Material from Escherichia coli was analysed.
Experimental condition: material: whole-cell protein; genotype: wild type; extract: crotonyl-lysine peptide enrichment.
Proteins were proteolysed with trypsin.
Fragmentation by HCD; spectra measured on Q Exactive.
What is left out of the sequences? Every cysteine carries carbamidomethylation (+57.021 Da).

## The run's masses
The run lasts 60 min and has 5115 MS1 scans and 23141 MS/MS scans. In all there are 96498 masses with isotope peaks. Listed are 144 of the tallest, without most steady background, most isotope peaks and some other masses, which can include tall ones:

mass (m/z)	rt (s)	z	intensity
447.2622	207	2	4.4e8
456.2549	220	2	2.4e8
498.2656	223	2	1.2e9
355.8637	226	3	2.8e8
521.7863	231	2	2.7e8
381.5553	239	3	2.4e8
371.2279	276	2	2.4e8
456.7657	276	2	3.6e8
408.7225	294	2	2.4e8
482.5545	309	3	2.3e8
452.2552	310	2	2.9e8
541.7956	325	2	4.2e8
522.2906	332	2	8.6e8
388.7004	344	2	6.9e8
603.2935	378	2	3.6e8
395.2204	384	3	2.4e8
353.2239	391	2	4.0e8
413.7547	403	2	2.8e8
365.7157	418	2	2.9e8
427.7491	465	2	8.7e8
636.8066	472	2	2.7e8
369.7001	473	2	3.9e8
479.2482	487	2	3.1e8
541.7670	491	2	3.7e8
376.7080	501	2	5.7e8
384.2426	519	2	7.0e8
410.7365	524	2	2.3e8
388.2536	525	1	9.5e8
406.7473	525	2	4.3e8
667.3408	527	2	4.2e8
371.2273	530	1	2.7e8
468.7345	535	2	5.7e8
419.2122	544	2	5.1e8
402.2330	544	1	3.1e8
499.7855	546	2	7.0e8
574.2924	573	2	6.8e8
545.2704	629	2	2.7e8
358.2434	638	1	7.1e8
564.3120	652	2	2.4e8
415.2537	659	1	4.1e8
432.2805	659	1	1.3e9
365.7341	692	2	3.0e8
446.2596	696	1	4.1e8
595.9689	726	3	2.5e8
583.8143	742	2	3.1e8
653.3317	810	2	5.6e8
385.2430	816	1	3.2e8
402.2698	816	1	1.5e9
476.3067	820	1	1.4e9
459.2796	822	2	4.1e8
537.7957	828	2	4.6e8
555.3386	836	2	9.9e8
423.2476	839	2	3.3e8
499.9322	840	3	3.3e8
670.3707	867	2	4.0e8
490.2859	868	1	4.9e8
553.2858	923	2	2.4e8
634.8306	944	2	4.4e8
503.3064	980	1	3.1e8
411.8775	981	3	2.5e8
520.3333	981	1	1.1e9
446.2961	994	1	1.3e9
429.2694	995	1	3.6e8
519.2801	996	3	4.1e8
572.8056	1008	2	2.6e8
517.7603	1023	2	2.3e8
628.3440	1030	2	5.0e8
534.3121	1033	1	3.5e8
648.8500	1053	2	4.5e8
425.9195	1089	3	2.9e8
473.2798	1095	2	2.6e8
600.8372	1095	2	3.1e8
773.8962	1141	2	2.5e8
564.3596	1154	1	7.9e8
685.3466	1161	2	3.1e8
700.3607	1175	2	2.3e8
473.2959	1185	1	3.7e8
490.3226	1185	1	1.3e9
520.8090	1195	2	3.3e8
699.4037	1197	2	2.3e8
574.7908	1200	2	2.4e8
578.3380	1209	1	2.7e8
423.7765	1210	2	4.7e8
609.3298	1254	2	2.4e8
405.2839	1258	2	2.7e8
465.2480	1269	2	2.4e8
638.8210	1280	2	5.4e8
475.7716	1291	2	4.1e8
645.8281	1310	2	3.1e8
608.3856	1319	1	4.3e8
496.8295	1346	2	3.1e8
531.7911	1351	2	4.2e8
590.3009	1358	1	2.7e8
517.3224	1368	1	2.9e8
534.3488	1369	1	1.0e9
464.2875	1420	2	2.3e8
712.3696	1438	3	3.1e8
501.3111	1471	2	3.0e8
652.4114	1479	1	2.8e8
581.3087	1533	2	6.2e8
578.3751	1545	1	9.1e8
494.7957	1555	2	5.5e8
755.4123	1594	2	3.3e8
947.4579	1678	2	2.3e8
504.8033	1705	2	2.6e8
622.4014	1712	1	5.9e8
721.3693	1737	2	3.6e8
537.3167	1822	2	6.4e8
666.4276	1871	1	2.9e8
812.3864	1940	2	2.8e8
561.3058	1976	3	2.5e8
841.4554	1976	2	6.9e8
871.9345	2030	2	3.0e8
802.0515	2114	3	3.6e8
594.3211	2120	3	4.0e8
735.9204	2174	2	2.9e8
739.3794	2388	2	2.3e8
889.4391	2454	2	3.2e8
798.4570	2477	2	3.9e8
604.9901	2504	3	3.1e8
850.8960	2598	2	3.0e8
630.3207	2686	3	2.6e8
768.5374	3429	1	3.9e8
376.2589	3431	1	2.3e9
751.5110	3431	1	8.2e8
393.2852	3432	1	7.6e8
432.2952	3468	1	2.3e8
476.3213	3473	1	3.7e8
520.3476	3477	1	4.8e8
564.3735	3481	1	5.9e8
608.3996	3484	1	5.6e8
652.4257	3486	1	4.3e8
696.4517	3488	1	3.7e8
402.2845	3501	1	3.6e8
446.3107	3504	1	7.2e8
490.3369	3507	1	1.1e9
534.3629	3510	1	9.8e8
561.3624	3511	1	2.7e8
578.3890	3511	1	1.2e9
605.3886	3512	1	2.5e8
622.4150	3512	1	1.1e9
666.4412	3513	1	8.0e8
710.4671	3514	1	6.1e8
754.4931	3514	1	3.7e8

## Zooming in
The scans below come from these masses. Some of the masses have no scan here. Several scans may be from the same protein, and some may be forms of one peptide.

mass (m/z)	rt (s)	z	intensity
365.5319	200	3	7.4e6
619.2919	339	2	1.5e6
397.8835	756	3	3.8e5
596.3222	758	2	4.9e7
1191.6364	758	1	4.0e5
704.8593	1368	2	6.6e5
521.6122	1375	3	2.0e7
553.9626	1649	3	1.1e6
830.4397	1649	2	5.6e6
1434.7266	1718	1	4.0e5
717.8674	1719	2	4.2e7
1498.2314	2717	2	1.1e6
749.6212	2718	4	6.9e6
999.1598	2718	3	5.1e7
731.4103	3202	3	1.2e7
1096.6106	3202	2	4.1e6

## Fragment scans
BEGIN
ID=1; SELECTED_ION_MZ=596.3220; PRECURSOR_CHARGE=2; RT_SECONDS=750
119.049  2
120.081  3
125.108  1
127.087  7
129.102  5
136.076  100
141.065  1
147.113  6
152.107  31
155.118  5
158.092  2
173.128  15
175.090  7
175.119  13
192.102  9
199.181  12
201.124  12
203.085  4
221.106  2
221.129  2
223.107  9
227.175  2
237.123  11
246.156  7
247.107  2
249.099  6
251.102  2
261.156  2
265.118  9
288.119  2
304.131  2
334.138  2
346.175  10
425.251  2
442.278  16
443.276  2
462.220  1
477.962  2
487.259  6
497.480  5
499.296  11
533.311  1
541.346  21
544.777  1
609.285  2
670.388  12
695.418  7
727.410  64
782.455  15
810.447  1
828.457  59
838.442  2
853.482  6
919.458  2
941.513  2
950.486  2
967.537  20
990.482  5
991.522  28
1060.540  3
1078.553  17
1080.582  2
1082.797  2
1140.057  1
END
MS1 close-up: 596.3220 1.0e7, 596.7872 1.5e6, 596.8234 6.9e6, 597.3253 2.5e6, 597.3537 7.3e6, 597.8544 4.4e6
Explained peaks:
136.08 → immonium Y
727.41 → y(6)
828.46 → y(7)
991.52 → y(8)
541.35 → y(4)
1078.55 → y(9)
442.28 → y(3)
173.13 → a(2)
175.12 → y(1)
201.12 → b(2)
670.39 → y(5)
237.12 → YT-CO internal
346.18 → b(3)-H2O
265.12 → YT internal
223.11 → SY-CO internal
246.16 → y(2)
487.26 → y(8)-H2O^2
1060.54 → y(9)-H2O
251.10 → SY internal
425.25 → y(3)-NH3
288.12 → TGE internal
158.09 → y(1)-NH3
247.11 → YT-H2O internal
810.45 → y(7)-H2O
Shortlist:
1. LSYTGEVK[+68.0262]AR (probable, 90%)
From: Transaldolase B (talB, P0A871)

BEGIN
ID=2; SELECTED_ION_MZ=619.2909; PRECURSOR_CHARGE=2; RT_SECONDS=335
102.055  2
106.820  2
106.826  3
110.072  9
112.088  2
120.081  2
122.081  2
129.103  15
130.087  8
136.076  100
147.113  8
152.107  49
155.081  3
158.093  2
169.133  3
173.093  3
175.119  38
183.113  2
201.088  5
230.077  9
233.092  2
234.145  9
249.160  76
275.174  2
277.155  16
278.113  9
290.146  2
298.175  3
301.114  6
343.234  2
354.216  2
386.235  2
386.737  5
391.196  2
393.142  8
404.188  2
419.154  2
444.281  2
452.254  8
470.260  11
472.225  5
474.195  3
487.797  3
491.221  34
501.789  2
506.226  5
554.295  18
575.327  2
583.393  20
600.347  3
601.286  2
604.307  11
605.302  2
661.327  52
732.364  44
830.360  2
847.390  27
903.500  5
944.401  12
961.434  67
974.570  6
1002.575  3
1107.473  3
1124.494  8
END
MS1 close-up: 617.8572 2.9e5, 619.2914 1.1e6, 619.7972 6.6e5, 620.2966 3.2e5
Explained peaks:
136.08 → immonium Y
249.16 → a(2)
961.43 → y(9)
661.33 → y(6)
732.36 → y(7)
175.12 → y(1)
491.22 → y(4)
847.39 → y(8)
277.16 → b(2)
944.40 → y(9)-NH3
604.31 → y(5)
278.11 → YN internal
230.08 → ND internal
1124.49 → y(10)
393.14 → YND internal
301.11 → NDA internal
506.23 → b(4)
1107.47 → y(10)-NH3
474.20 → y(4)-NH3
158.09 → y(1)-NH3
290.15 → y(2)
391.20 → b(3)
404.19 → y(3)
830.36 → y(8)-NH3
112.09 → immonium R-NH3
Shortlist:
1. LYNDAGISNDR (probable, 90%)
From: Transaldolase B (talB, P0A871)

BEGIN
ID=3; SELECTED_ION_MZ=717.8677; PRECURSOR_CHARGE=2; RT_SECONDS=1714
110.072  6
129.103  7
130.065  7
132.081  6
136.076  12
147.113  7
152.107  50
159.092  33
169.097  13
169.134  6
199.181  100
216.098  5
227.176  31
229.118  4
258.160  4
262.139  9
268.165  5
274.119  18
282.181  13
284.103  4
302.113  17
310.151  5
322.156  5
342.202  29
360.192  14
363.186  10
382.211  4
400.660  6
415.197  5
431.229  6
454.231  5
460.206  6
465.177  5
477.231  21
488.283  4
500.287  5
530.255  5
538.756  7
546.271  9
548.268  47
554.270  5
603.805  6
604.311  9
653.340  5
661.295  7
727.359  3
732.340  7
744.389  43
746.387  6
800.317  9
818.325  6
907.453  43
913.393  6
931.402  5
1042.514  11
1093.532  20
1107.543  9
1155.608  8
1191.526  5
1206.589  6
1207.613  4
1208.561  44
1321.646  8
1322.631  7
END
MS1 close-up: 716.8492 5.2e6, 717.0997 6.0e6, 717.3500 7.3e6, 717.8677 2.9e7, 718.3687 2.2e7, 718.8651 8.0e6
Explained peaks:
199.18 → a(2)
548.27 → y(5)
1208.56 → y(9)
907.45 → y(7)
744.39 → y(6)
159.09 → immonium W
227.18 → b(2)
342.20 → b(3)
477.23 → y(4)
1093.53 → y(8)
274.12 → DW-CO internal
302.11 → DW internal
360.19 → YK[+68.0262] internal
136.08 → immonium Y
363.19 → y(3)
546.27 → WYK[+68.0262] internal
262.14 → y(2)
1321.65 → y(10)
147.11 → y(1)
661.30 → DWYK[+68.0262] internal
538.76 → y(8)-NH3^2
129.10 → y(1)-H2O
431.23 → YK[+68.0262]A internal
460.21 → y(4)-NH3
268.17 → K[+68.0262]A internal
216.10 → NT internal
465.18 → DWY internal
1191.53 → y(9)-NH3
530.26 → y(5)-H2O
415.20 → LDW internal
454.23 → y(7)^2
229.12 → LD internal
382.21 → K[+68.0262]AN internal
727.36 → y(6)-NH3
Shortlist:
1. ILDWYK[+68.0262]ANTDK (confident, 99%)
From: Transaldolase B (talB, P0A871)

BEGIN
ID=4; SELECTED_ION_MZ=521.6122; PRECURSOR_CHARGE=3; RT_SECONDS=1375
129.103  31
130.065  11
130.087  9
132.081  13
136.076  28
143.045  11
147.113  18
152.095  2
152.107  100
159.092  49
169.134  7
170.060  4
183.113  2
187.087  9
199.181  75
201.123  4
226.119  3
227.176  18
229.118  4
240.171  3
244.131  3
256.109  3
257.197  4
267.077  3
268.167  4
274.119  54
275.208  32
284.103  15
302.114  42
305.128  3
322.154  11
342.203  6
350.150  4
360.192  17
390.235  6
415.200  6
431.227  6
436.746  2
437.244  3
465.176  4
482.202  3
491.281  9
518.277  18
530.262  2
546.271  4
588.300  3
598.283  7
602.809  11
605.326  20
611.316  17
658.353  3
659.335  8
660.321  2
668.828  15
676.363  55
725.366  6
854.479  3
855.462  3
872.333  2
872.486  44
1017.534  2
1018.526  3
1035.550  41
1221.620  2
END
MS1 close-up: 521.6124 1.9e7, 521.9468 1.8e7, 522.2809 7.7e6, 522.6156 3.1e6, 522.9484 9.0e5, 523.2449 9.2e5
Relative to scan 3, the neutral mass is about 128.09 Da heavier. Shared peaks include that scan's b(2), b(3) and y(1). Moved by the same mass: scan 3's y(2) to 390.24 (y(3) here), y(3) to 491.28 (y(4) here), y(4) to 605.33 (y(5) here), y(5) to 676.36 (y(6) here), y(6) to 872.49 (y(7) here).
Explained peaks:
199.18 → a(2)
676.36 → y(6)
274.12 → DW-CO internal
159.09 → immonium W
872.49 → y(7)
302.11 → DW internal
1035.55 → y(8)
275.21 → y(2)
129.10 → y(1)-H2O
136.08 → immonium Y
605.33 → y(5)
147.11 → y(1)
518.28 → y(8)^2
227.18 → b(2)
360.19 → YK[+68.0262] internal
611.32 → y(9)^2
668.83 → y(10)^2
322.15 → WY-CO internal
602.81 → y(9)-NH3^2
491.28 → y(4)
130.09 → y(1)-NH3
659.34 → y(6)-NH3
415.20 → LDW internal
390.24 → y(3)
725.37 → y(11)^2
431.23 → YK[+68.0262]A internal
342.20 → b(3)
268.17 → K[+68.0262]A internal
350.15 → WY internal
546.27 → WYK[+68.0262] internal
229.12 → LD internal
201.12 → LD-CO internal
257.20 → y(2)-H2O
465.18 → DWY internal
588.30 → y(5)-NH3
855.46 → y(7)-NH3
1018.53 → y(8)-NH3
240.17 → K[+68.0262]A-CO internal
854.48 → y(7)-H2O
244.13 → DK internal
658.35 → y(6)-H2O
437.24 → y(7)^2 M+1
660.32 → y(10)-NH3^2
436.75 → y(7)^2
1221.62 → y(9)
1017.53 → y(8)-H2O
Shortlist:
1. ILDWYK[+68.0262]ANTDKK (confident, 99%)
From: Transaldolase B (talB, P0A871)

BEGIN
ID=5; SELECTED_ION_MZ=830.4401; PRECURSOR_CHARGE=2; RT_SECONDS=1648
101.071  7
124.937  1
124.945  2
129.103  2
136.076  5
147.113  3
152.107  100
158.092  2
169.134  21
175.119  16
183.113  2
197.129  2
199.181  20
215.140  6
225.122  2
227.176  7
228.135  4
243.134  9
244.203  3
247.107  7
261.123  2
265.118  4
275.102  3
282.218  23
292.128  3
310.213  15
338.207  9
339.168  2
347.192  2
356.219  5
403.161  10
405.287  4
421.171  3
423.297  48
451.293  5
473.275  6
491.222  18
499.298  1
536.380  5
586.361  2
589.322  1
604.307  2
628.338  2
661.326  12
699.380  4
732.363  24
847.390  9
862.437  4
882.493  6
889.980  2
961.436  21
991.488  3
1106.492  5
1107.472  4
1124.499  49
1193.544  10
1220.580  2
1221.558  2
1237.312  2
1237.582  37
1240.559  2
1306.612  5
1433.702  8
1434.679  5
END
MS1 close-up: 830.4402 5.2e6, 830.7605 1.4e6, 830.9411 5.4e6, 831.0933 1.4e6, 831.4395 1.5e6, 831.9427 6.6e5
Relative to scan 2, this peptide measures about 422.30 Da heavier. Shared peaks include that scan's y(1), y(4), y(5), y(6), y(7), y(8), y(9) and y(10).
Explained peaks:
1124.50 → y(10)
423.30 → b(3)
1237.58 → y(11)
732.36 → y(7)
282.22 → IK[+68.0262]-CO internal
961.44 → y(9)
199.18 → a(2)
491.22 → y(4)
175.12 → y(1)
310.21 → IK[+68.0262] internal
661.33 → y(6)
847.39 → y(8)
1433.70 → y(12)
227.18 → b(2)
473.28 → K[+68.0262]LY internal
136.08 → immonium Y
1106.49 → y(10)-H2O
536.38 → b(4)
1107.47 → y(10)-NH3
405.29 → b(3)-H2O
604.31 → y(5)
158.09 → y(1)-NH3
586.36 → IK[+68.0262]LY internal
Shortlist:
1. LIK[+68.0262]LYNDAGISNDR (confident, 99%)
From: Transaldolase B (talB, P0A871)

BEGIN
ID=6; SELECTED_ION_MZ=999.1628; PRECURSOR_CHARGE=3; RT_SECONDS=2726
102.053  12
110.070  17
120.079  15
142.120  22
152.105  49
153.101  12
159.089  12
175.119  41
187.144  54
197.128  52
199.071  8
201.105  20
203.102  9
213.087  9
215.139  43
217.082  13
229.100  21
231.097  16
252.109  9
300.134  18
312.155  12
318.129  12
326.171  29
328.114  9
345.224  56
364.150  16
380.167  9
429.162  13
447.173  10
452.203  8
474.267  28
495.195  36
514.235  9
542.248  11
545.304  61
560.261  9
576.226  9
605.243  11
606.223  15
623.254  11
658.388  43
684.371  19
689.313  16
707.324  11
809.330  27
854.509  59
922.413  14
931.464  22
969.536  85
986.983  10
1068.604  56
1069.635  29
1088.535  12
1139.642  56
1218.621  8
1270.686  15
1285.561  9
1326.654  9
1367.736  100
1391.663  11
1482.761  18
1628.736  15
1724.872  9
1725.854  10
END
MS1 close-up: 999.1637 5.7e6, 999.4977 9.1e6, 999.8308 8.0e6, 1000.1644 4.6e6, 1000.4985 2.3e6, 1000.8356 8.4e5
Explained peaks:
1367.74 → y(12)
969.54 → y(8)
545.30 → y(5)
854.51 → y(7)
1068.60 → y(9)
1139.64 → y(10)
345.22 → y(3)
187.14 → a(2)
197.13 → b(2)-H2O
658.39 → y(6)
215.14 → b(2)
175.12 → y(1)
495.20 → HNQD internal
326.17 → b(3)-H2O
474.27 → y(4)
931.46 → y(16)^2
229.10 → PM internal
201.11 → PM-CO internal
684.37 → y(12)^2
1482.76 → y(13)
110.07 → immonium H
364.15 → SEF internal
231.10 → TE internal
689.31 → b(6)-H2O
120.08 → immonium F
1628.74 → b(13)
1270.69 → y(11)
217.08 → ES internal
159.09 → immonium W
102.05 → immonium E
1088.54 → y(18)^2
312.16 → DK[+68.0262] internal
318.13 → TES internal
707.32 → b(6)
542.25 → b(5)-H2O
986.98 → y(17)-NH3^2
447.17 → TESE internal
213.09 → DP internal
252.11 → HN internal
1724.87 → y(15)
1326.65 → y(22)^2
560.26 → b(5)
514.24 → PMAVD internal
380.17 → QHN internal
203.10 → TE-CO internal
452.20 → WQH internal
199.07 → ES-H2O internal
1218.62 → y(20)^2
Shortlist:
1. ITESEFLWQHNQDPMAVDK[+68.0262]LAEGIR (confident, 99%)
From: Transaldolase B (talB, P0A871)

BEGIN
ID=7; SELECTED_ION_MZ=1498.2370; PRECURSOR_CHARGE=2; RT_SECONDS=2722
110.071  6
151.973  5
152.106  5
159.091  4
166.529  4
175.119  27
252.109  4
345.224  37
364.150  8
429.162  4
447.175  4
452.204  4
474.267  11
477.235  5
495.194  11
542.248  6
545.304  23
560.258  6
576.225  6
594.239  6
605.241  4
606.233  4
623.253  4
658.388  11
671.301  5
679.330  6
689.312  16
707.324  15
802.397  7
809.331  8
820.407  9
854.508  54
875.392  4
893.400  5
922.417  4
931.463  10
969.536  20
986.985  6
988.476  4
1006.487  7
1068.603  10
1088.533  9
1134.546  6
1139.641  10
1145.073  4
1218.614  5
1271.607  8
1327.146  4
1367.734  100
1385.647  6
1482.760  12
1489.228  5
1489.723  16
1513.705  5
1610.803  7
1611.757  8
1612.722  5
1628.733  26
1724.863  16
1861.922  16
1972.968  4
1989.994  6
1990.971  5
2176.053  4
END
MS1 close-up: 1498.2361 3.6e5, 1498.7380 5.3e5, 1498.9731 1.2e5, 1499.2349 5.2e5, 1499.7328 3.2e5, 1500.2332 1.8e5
Same neutral mass as scan 6, in a different charge state and at about the same time. Recurring here: scan 6's y(9), y(10), y(12), y(13), y(15), y(16)^2, y(18)^2 and y(20)^2.
Explained peaks:
1367.73 → y(12)
854.51 → y(7)
345.22 → y(3)
175.12 → y(1)
1628.73 → b(13)
545.30 → y(5)
969.54 → y(8)
1724.86 → y(15)
1489.72 → precursor-NH3^2
1861.92 → y(16)
689.31 → b(6)-H2O
707.32 → b(6)
1482.76 → y(13)
474.27 → y(4)
658.39 → y(6)
495.19 → HNQD internal
1139.64 → y(10)
1068.60 → y(9)
931.46 → y(16)^2
1088.53 → y(18)^2
820.41 → b(7)
1271.61 → b(10)
364.15 → SEF internal
802.40 → b(7)-H2O
1006.49 → b(8)
110.07 → immonium H
560.26 → b(5)
542.25 → b(5)-H2O
1134.55 → b(9)
1385.65 → b(11)
1989.99 → y(17)
986.99 → y(17)-NH3^2
679.33 → a(6)
477.24 → SEFL internal
1218.61 → y(20)^2
1513.71 → b(12)
1489.23 → precursor-H2O^2
2176.05 → y(18)
1145.07 → y(19)^2
1972.97 → y(17)-NH3
988.48 → b(8)-H2O
252.11 → HN internal
452.20 → WQH internal
159.09 → immonium W
447.18 → TESE internal
Shortlist:
1. ITESEFLWQHNQDPMAVDK[+68.0262]LAEGIR (confident, 99%)
From: Transaldolase B (talB, P0A871)

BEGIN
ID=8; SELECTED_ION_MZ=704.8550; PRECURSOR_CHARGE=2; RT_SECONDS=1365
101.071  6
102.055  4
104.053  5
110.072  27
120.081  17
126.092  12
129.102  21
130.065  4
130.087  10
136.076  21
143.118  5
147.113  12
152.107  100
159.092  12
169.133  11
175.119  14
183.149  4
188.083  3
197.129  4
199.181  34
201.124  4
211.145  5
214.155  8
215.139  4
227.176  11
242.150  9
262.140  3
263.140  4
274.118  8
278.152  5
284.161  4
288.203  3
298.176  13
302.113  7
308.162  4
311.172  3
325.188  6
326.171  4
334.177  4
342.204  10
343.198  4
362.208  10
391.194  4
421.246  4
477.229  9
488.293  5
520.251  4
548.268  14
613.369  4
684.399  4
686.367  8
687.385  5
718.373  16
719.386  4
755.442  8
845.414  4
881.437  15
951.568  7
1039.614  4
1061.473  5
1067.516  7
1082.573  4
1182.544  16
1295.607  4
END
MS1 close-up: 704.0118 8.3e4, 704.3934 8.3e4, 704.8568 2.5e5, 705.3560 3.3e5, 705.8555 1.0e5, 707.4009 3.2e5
Against scan 3, the neutral mass is about 26.03 Da lighter. Recurring here: scan 3's b(2), b(3), y(1), y(2), y(4) and y(5). Moved by the same mass: that scan's y(6) to 718.37, y(7) to 881.44, y(8) to 1067.52, y(9) to 1182.54.
Explained peaks:
199.18 → a(2)
136.08 → immonium Y
129.10 → y(1)-H2O
718.37 → y(6)
1182.54 → y(9)
881.44 → y(7)
548.27 → y(5)
147.11 → y(1)
159.09 → immonium W
126.09 → immonium K(ac)-NH3
227.18 → b(2)
342.20 → b(3)
130.09 → y(1)-NH3
477.23 → y(4)
1067.52 → y(8)
143.12 → immonium K(ac)
262.14 → y(2)
Shortlist:
1. ILDWYK[+42.0106]ANTDK (probable, 90%)
From: Transaldolase B (talB, P0A871)

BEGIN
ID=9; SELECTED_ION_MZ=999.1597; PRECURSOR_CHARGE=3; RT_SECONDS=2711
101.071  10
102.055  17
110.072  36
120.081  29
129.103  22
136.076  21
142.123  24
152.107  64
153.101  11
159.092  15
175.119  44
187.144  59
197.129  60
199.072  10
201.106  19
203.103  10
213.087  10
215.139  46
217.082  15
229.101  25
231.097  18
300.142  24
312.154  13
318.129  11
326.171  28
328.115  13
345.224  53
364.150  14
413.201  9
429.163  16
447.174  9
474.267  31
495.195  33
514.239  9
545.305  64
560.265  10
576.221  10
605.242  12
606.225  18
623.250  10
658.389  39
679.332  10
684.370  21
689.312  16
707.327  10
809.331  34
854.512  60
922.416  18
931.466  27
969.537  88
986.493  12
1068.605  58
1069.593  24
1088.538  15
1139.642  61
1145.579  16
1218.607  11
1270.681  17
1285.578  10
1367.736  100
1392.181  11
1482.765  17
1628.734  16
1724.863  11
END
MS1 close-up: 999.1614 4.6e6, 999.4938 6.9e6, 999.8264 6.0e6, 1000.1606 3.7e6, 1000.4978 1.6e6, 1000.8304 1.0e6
The same neutral mass as scan 7, at another charge and at about the same time. Recurring here: that scan's y(9), y(10), y(12), y(13), y(15), y(16)^2, y(18)^2 and y(20)^2.
Explained peaks:
1367.74 → y(12)
969.54 → y(8)
545.31 → y(5)
1139.64 → y(10)
197.13 → b(2)-H2O
854.51 → y(7)
187.14 → a(2)
1068.61 → y(9)
345.22 → y(3)
215.14 → b(2)
175.12 → y(1)
658.39 → y(6)
110.07 → immonium H
495.20 → HNQD internal
474.27 → y(4)
120.08 → immonium F
326.17 → b(3)-H2O
931.47 → y(16)^2
229.10 → PM internal
684.37 → y(12)^2
201.11 → PM-CO internal
231.10 → TE internal
102.06 → immonium E
1482.77 → y(13)
1270.68 → y(11)
1628.73 → b(13)
689.31 → b(6)-H2O
1088.54 → y(18)^2
217.08 → ES internal
159.09 → immonium W
364.15 → SEF internal
312.15 → DK[+68.0262] internal
986.49 → y(17)-H2O^2
318.13 → TES internal
1218.61 → y(20)^2
1724.86 → y(15)
199.07 → ES-H2O internal
101.07 → immonium Q
213.09 → DP internal
707.33 → b(6)
203.10 → TE-CO internal
679.33 → a(6)
447.17 → TESE internal
413.20 → b(4)-H2O
Shortlist:
1. ITESEFLWQHNQDPMAVDK[+68.0262]LAEGIR (confident, 99%)
From: Transaldolase B (talB, P0A871)

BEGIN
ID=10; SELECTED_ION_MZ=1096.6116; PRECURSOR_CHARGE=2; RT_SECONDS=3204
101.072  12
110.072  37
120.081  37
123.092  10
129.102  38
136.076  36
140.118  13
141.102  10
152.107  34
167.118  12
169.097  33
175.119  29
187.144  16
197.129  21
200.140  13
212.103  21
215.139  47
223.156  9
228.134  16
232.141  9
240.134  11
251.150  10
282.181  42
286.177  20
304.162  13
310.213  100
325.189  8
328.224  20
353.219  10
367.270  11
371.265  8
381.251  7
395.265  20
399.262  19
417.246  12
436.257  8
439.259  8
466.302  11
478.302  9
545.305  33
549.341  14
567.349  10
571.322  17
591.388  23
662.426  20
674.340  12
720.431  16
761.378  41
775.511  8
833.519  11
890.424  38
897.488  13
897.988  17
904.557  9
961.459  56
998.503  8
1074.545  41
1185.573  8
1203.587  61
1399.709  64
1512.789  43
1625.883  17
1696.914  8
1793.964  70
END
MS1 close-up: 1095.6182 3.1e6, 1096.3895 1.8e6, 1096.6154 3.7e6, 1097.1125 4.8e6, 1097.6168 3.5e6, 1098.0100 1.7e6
Explained peaks:
310.21 → b(3)-H2O
1793.96 → y(16)
1399.71 → y(12)
1203.59 → y(11)
961.46 → y(9)
215.14 → b(2)
1512.79 → y(13)
282.18 → IAP internal
761.38 → y(7)
1074.55 → y(10)
890.42 → y(8)
545.31 → y(5)
169.10 → AP internal
175.12 → y(1)
591.39 → PALLK[+68.0262] internal
197.13 → b(2)-H2O
662.43 → b(7)-H2O
395.27 → PALL internal
328.22 → b(3)
286.18 → TIA internal
399.26 → b(4)
897.99 → y(16)^2 M+1
1625.88 → y(14)
187.14 → a(2)
720.43 → PALLK[+68.0262]E internal
549.34 → b(6)-H2O
897.49 → y(16)^2
304.16 → y(2)
417.25 → y(3)
240.13 → APA internal
141.10 → AP-CO internal
353.22 → IAPA internal
567.35 → b(6)
478.30 → b(5)-H2O
1185.57 → y(11)-H2O
371.27 → a(4)
439.26 → LK[+68.0262]E internal
775.51 → b(8)-H2O
1696.91 → y(15)
381.25 → b(4)-H2O
Shortlist:
1. LTIAPALLK[+68.0262]ELAESEGAIER (confident, 99%)
From: Transaldolase B (talB, P0A871)

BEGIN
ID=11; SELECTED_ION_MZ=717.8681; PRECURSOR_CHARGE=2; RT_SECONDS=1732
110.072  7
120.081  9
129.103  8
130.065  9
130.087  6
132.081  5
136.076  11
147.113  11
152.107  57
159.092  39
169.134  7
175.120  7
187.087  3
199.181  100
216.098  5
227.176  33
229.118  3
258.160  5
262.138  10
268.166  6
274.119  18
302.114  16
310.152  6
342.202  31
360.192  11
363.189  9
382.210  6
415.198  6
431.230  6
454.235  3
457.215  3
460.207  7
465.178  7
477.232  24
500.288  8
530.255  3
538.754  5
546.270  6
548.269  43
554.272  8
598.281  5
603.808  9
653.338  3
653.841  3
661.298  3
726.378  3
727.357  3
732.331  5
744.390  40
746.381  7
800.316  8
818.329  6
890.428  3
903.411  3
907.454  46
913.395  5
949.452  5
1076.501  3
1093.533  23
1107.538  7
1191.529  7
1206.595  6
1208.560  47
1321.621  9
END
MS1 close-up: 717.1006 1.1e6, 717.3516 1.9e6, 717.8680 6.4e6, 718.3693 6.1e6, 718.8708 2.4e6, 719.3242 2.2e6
Same precursor as scan 3 and at about the same time. Recurring here: that scan's y(3), y(4), y(5), y(6), y(7), y(7)^2, y(8) and y(9).
Explained peaks:
199.18 → a(2)
1208.56 → y(9)
907.45 → y(7)
548.27 → y(5)
744.39 → y(6)
159.09 → immonium W
227.18 → b(2)
342.20 → b(3)
477.23 → y(4)
1093.53 → y(8)
274.12 → DW-CO internal
302.11 → DW internal
147.11 → y(1)
136.08 → immonium Y
360.19 → YK[+68.0262] internal
262.14 → y(2)
363.19 → y(3)
129.10 → y(1)-H2O
1191.53 → y(9)-NH3
460.21 → y(4)-NH3
465.18 → DWY internal
431.23 → YK[+68.0262]A internal
382.21 → K[+68.0262]AN internal
415.20 → LDW internal
130.09 → y(1)-NH3
546.27 → WYK[+68.0262] internal
268.17 → K[+68.0262]A internal
216.10 → NT internal
538.75 → y(8)-NH3^2
530.26 → y(5)-H2O
726.38 → y(6)-H2O
454.24 → y(7)^2
727.36 → y(6)-NH3
1076.50 → y(8)-NH3
890.43 → y(7)-NH3
229.12 → LD internal
661.30 → DWYK[+68.0262] internal
Shortlist:
1. ILDWYK[+68.0262]ANTDK (confident, 99%)
From: Transaldolase B (talB, P0A871)

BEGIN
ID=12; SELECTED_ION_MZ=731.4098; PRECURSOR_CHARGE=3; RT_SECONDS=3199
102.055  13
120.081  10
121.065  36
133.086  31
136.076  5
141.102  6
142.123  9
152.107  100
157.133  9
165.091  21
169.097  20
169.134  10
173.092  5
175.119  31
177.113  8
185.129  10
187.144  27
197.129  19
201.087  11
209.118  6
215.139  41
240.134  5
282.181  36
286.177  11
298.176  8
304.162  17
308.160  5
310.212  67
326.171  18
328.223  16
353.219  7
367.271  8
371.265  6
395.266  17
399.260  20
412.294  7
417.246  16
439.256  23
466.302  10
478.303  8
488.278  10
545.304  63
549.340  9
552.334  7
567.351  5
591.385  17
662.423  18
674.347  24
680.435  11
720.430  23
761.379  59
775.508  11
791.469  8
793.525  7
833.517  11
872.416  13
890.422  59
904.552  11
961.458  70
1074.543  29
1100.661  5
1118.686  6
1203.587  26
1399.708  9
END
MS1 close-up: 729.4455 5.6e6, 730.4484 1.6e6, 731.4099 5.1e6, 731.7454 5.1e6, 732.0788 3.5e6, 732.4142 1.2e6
The same neutral mass as scan 10, in a different charge state and at about the same time. Shared peaks include that scan's y(3), y(5), y(7), y(8), y(9), y(10), y(11) and y(12).
Explained peaks:
961.46 → y(9)
310.21 → b(3)-H2O
545.30 → y(5)
761.38 → y(7)
890.42 → y(8)
215.14 → b(2)
282.18 → IAP internal
175.12 → y(1)
1074.54 → y(10)
187.14 → a(2)
1203.59 → y(11)
674.35 → y(6)
720.43 → PALLK[+68.0262]E internal
439.26 → LK[+68.0262]E internal
169.10 → AP internal
399.26 → b(4)
197.13 → b(2)-H2O
326.17 → K[+68.0262]E internal
662.42 → b(7)-H2O
304.16 → y(2)
591.39 → PALLK[+68.0262] internal
395.27 → PALL internal
417.25 → y(3)
328.22 → b(3)
102.06 → immonium E
872.42 → y(8)-H2O
286.18 → TIA internal
680.44 → b(7)
775.51 → b(8)-H2O
201.09 → AE internal
185.13 → IA internal
488.28 → y(4)
1399.71 → y(12)
157.13 → IA-CO internal
549.34 → b(6)-H2O
478.30 → b(5)-H2O
298.18 → K[+68.0262]E-CO internal
353.22 → IAPA internal
793.53 → b(8)
141.10 → AP-CO internal
371.27 → a(4)
1118.69 → b(10)
308.16 → K[+68.0262]E-H2O internal
567.35 → b(6)
240.13 → APA internal
173.09 → AE-CO internal
Shortlist:
1. LTIAPALLK[+68.0262]ELAESEGAIER (confident, 99%)
From: Transaldolase B (talB, P0A871)

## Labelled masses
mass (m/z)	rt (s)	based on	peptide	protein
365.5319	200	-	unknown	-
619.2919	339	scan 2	LYNDAGISNDR	talB
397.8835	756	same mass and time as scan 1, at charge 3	LSYTGEVK[+68.0262]AR	talB
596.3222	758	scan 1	LSYTGEVK[+68.0262]AR	talB
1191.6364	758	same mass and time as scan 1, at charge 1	LSYTGEVK[+68.0262]AR	talB
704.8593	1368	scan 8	ILDWYK[+42.0106]ANTDK	talB
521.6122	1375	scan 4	ILDWYK[+68.0262]ANTDKK	talB
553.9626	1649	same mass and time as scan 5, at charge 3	LIK[+68.0262]LYNDAGISNDR	talB
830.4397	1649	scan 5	LIK[+68.0262]LYNDAGISNDR	talB
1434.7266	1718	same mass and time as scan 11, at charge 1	ILDWYK[+68.0262]ANTDK	talB
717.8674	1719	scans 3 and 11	ILDWYK[+68.0262]ANTDK	talB
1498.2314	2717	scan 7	ITESEFLWQHNQDPMAVDK[+68.0262]LAEGIR	talB
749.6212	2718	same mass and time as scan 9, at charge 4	ITESEFLWQHNQDPMAVDK[+68.0262]LAEGIR	talB
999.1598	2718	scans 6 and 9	ITESEFLWQHNQDPMAVDK[+68.0262]LAEGIR	talB
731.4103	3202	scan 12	LTIAPALLK[+68.0262]ELAESEGAIER	talB
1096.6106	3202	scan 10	LTIAPALLK[+68.0262]ELAESEGAIER	talB

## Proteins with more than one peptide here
- Scans 1, 2, 3, 4, 5, 6, 7, 8, 9, 10, 11 and 12: 7 peptides of Transaldolase B (talB, P0A871). These scans cover residues 115-128, 182-193, 242-261, 263-272 and 276-300 of its 317 residues.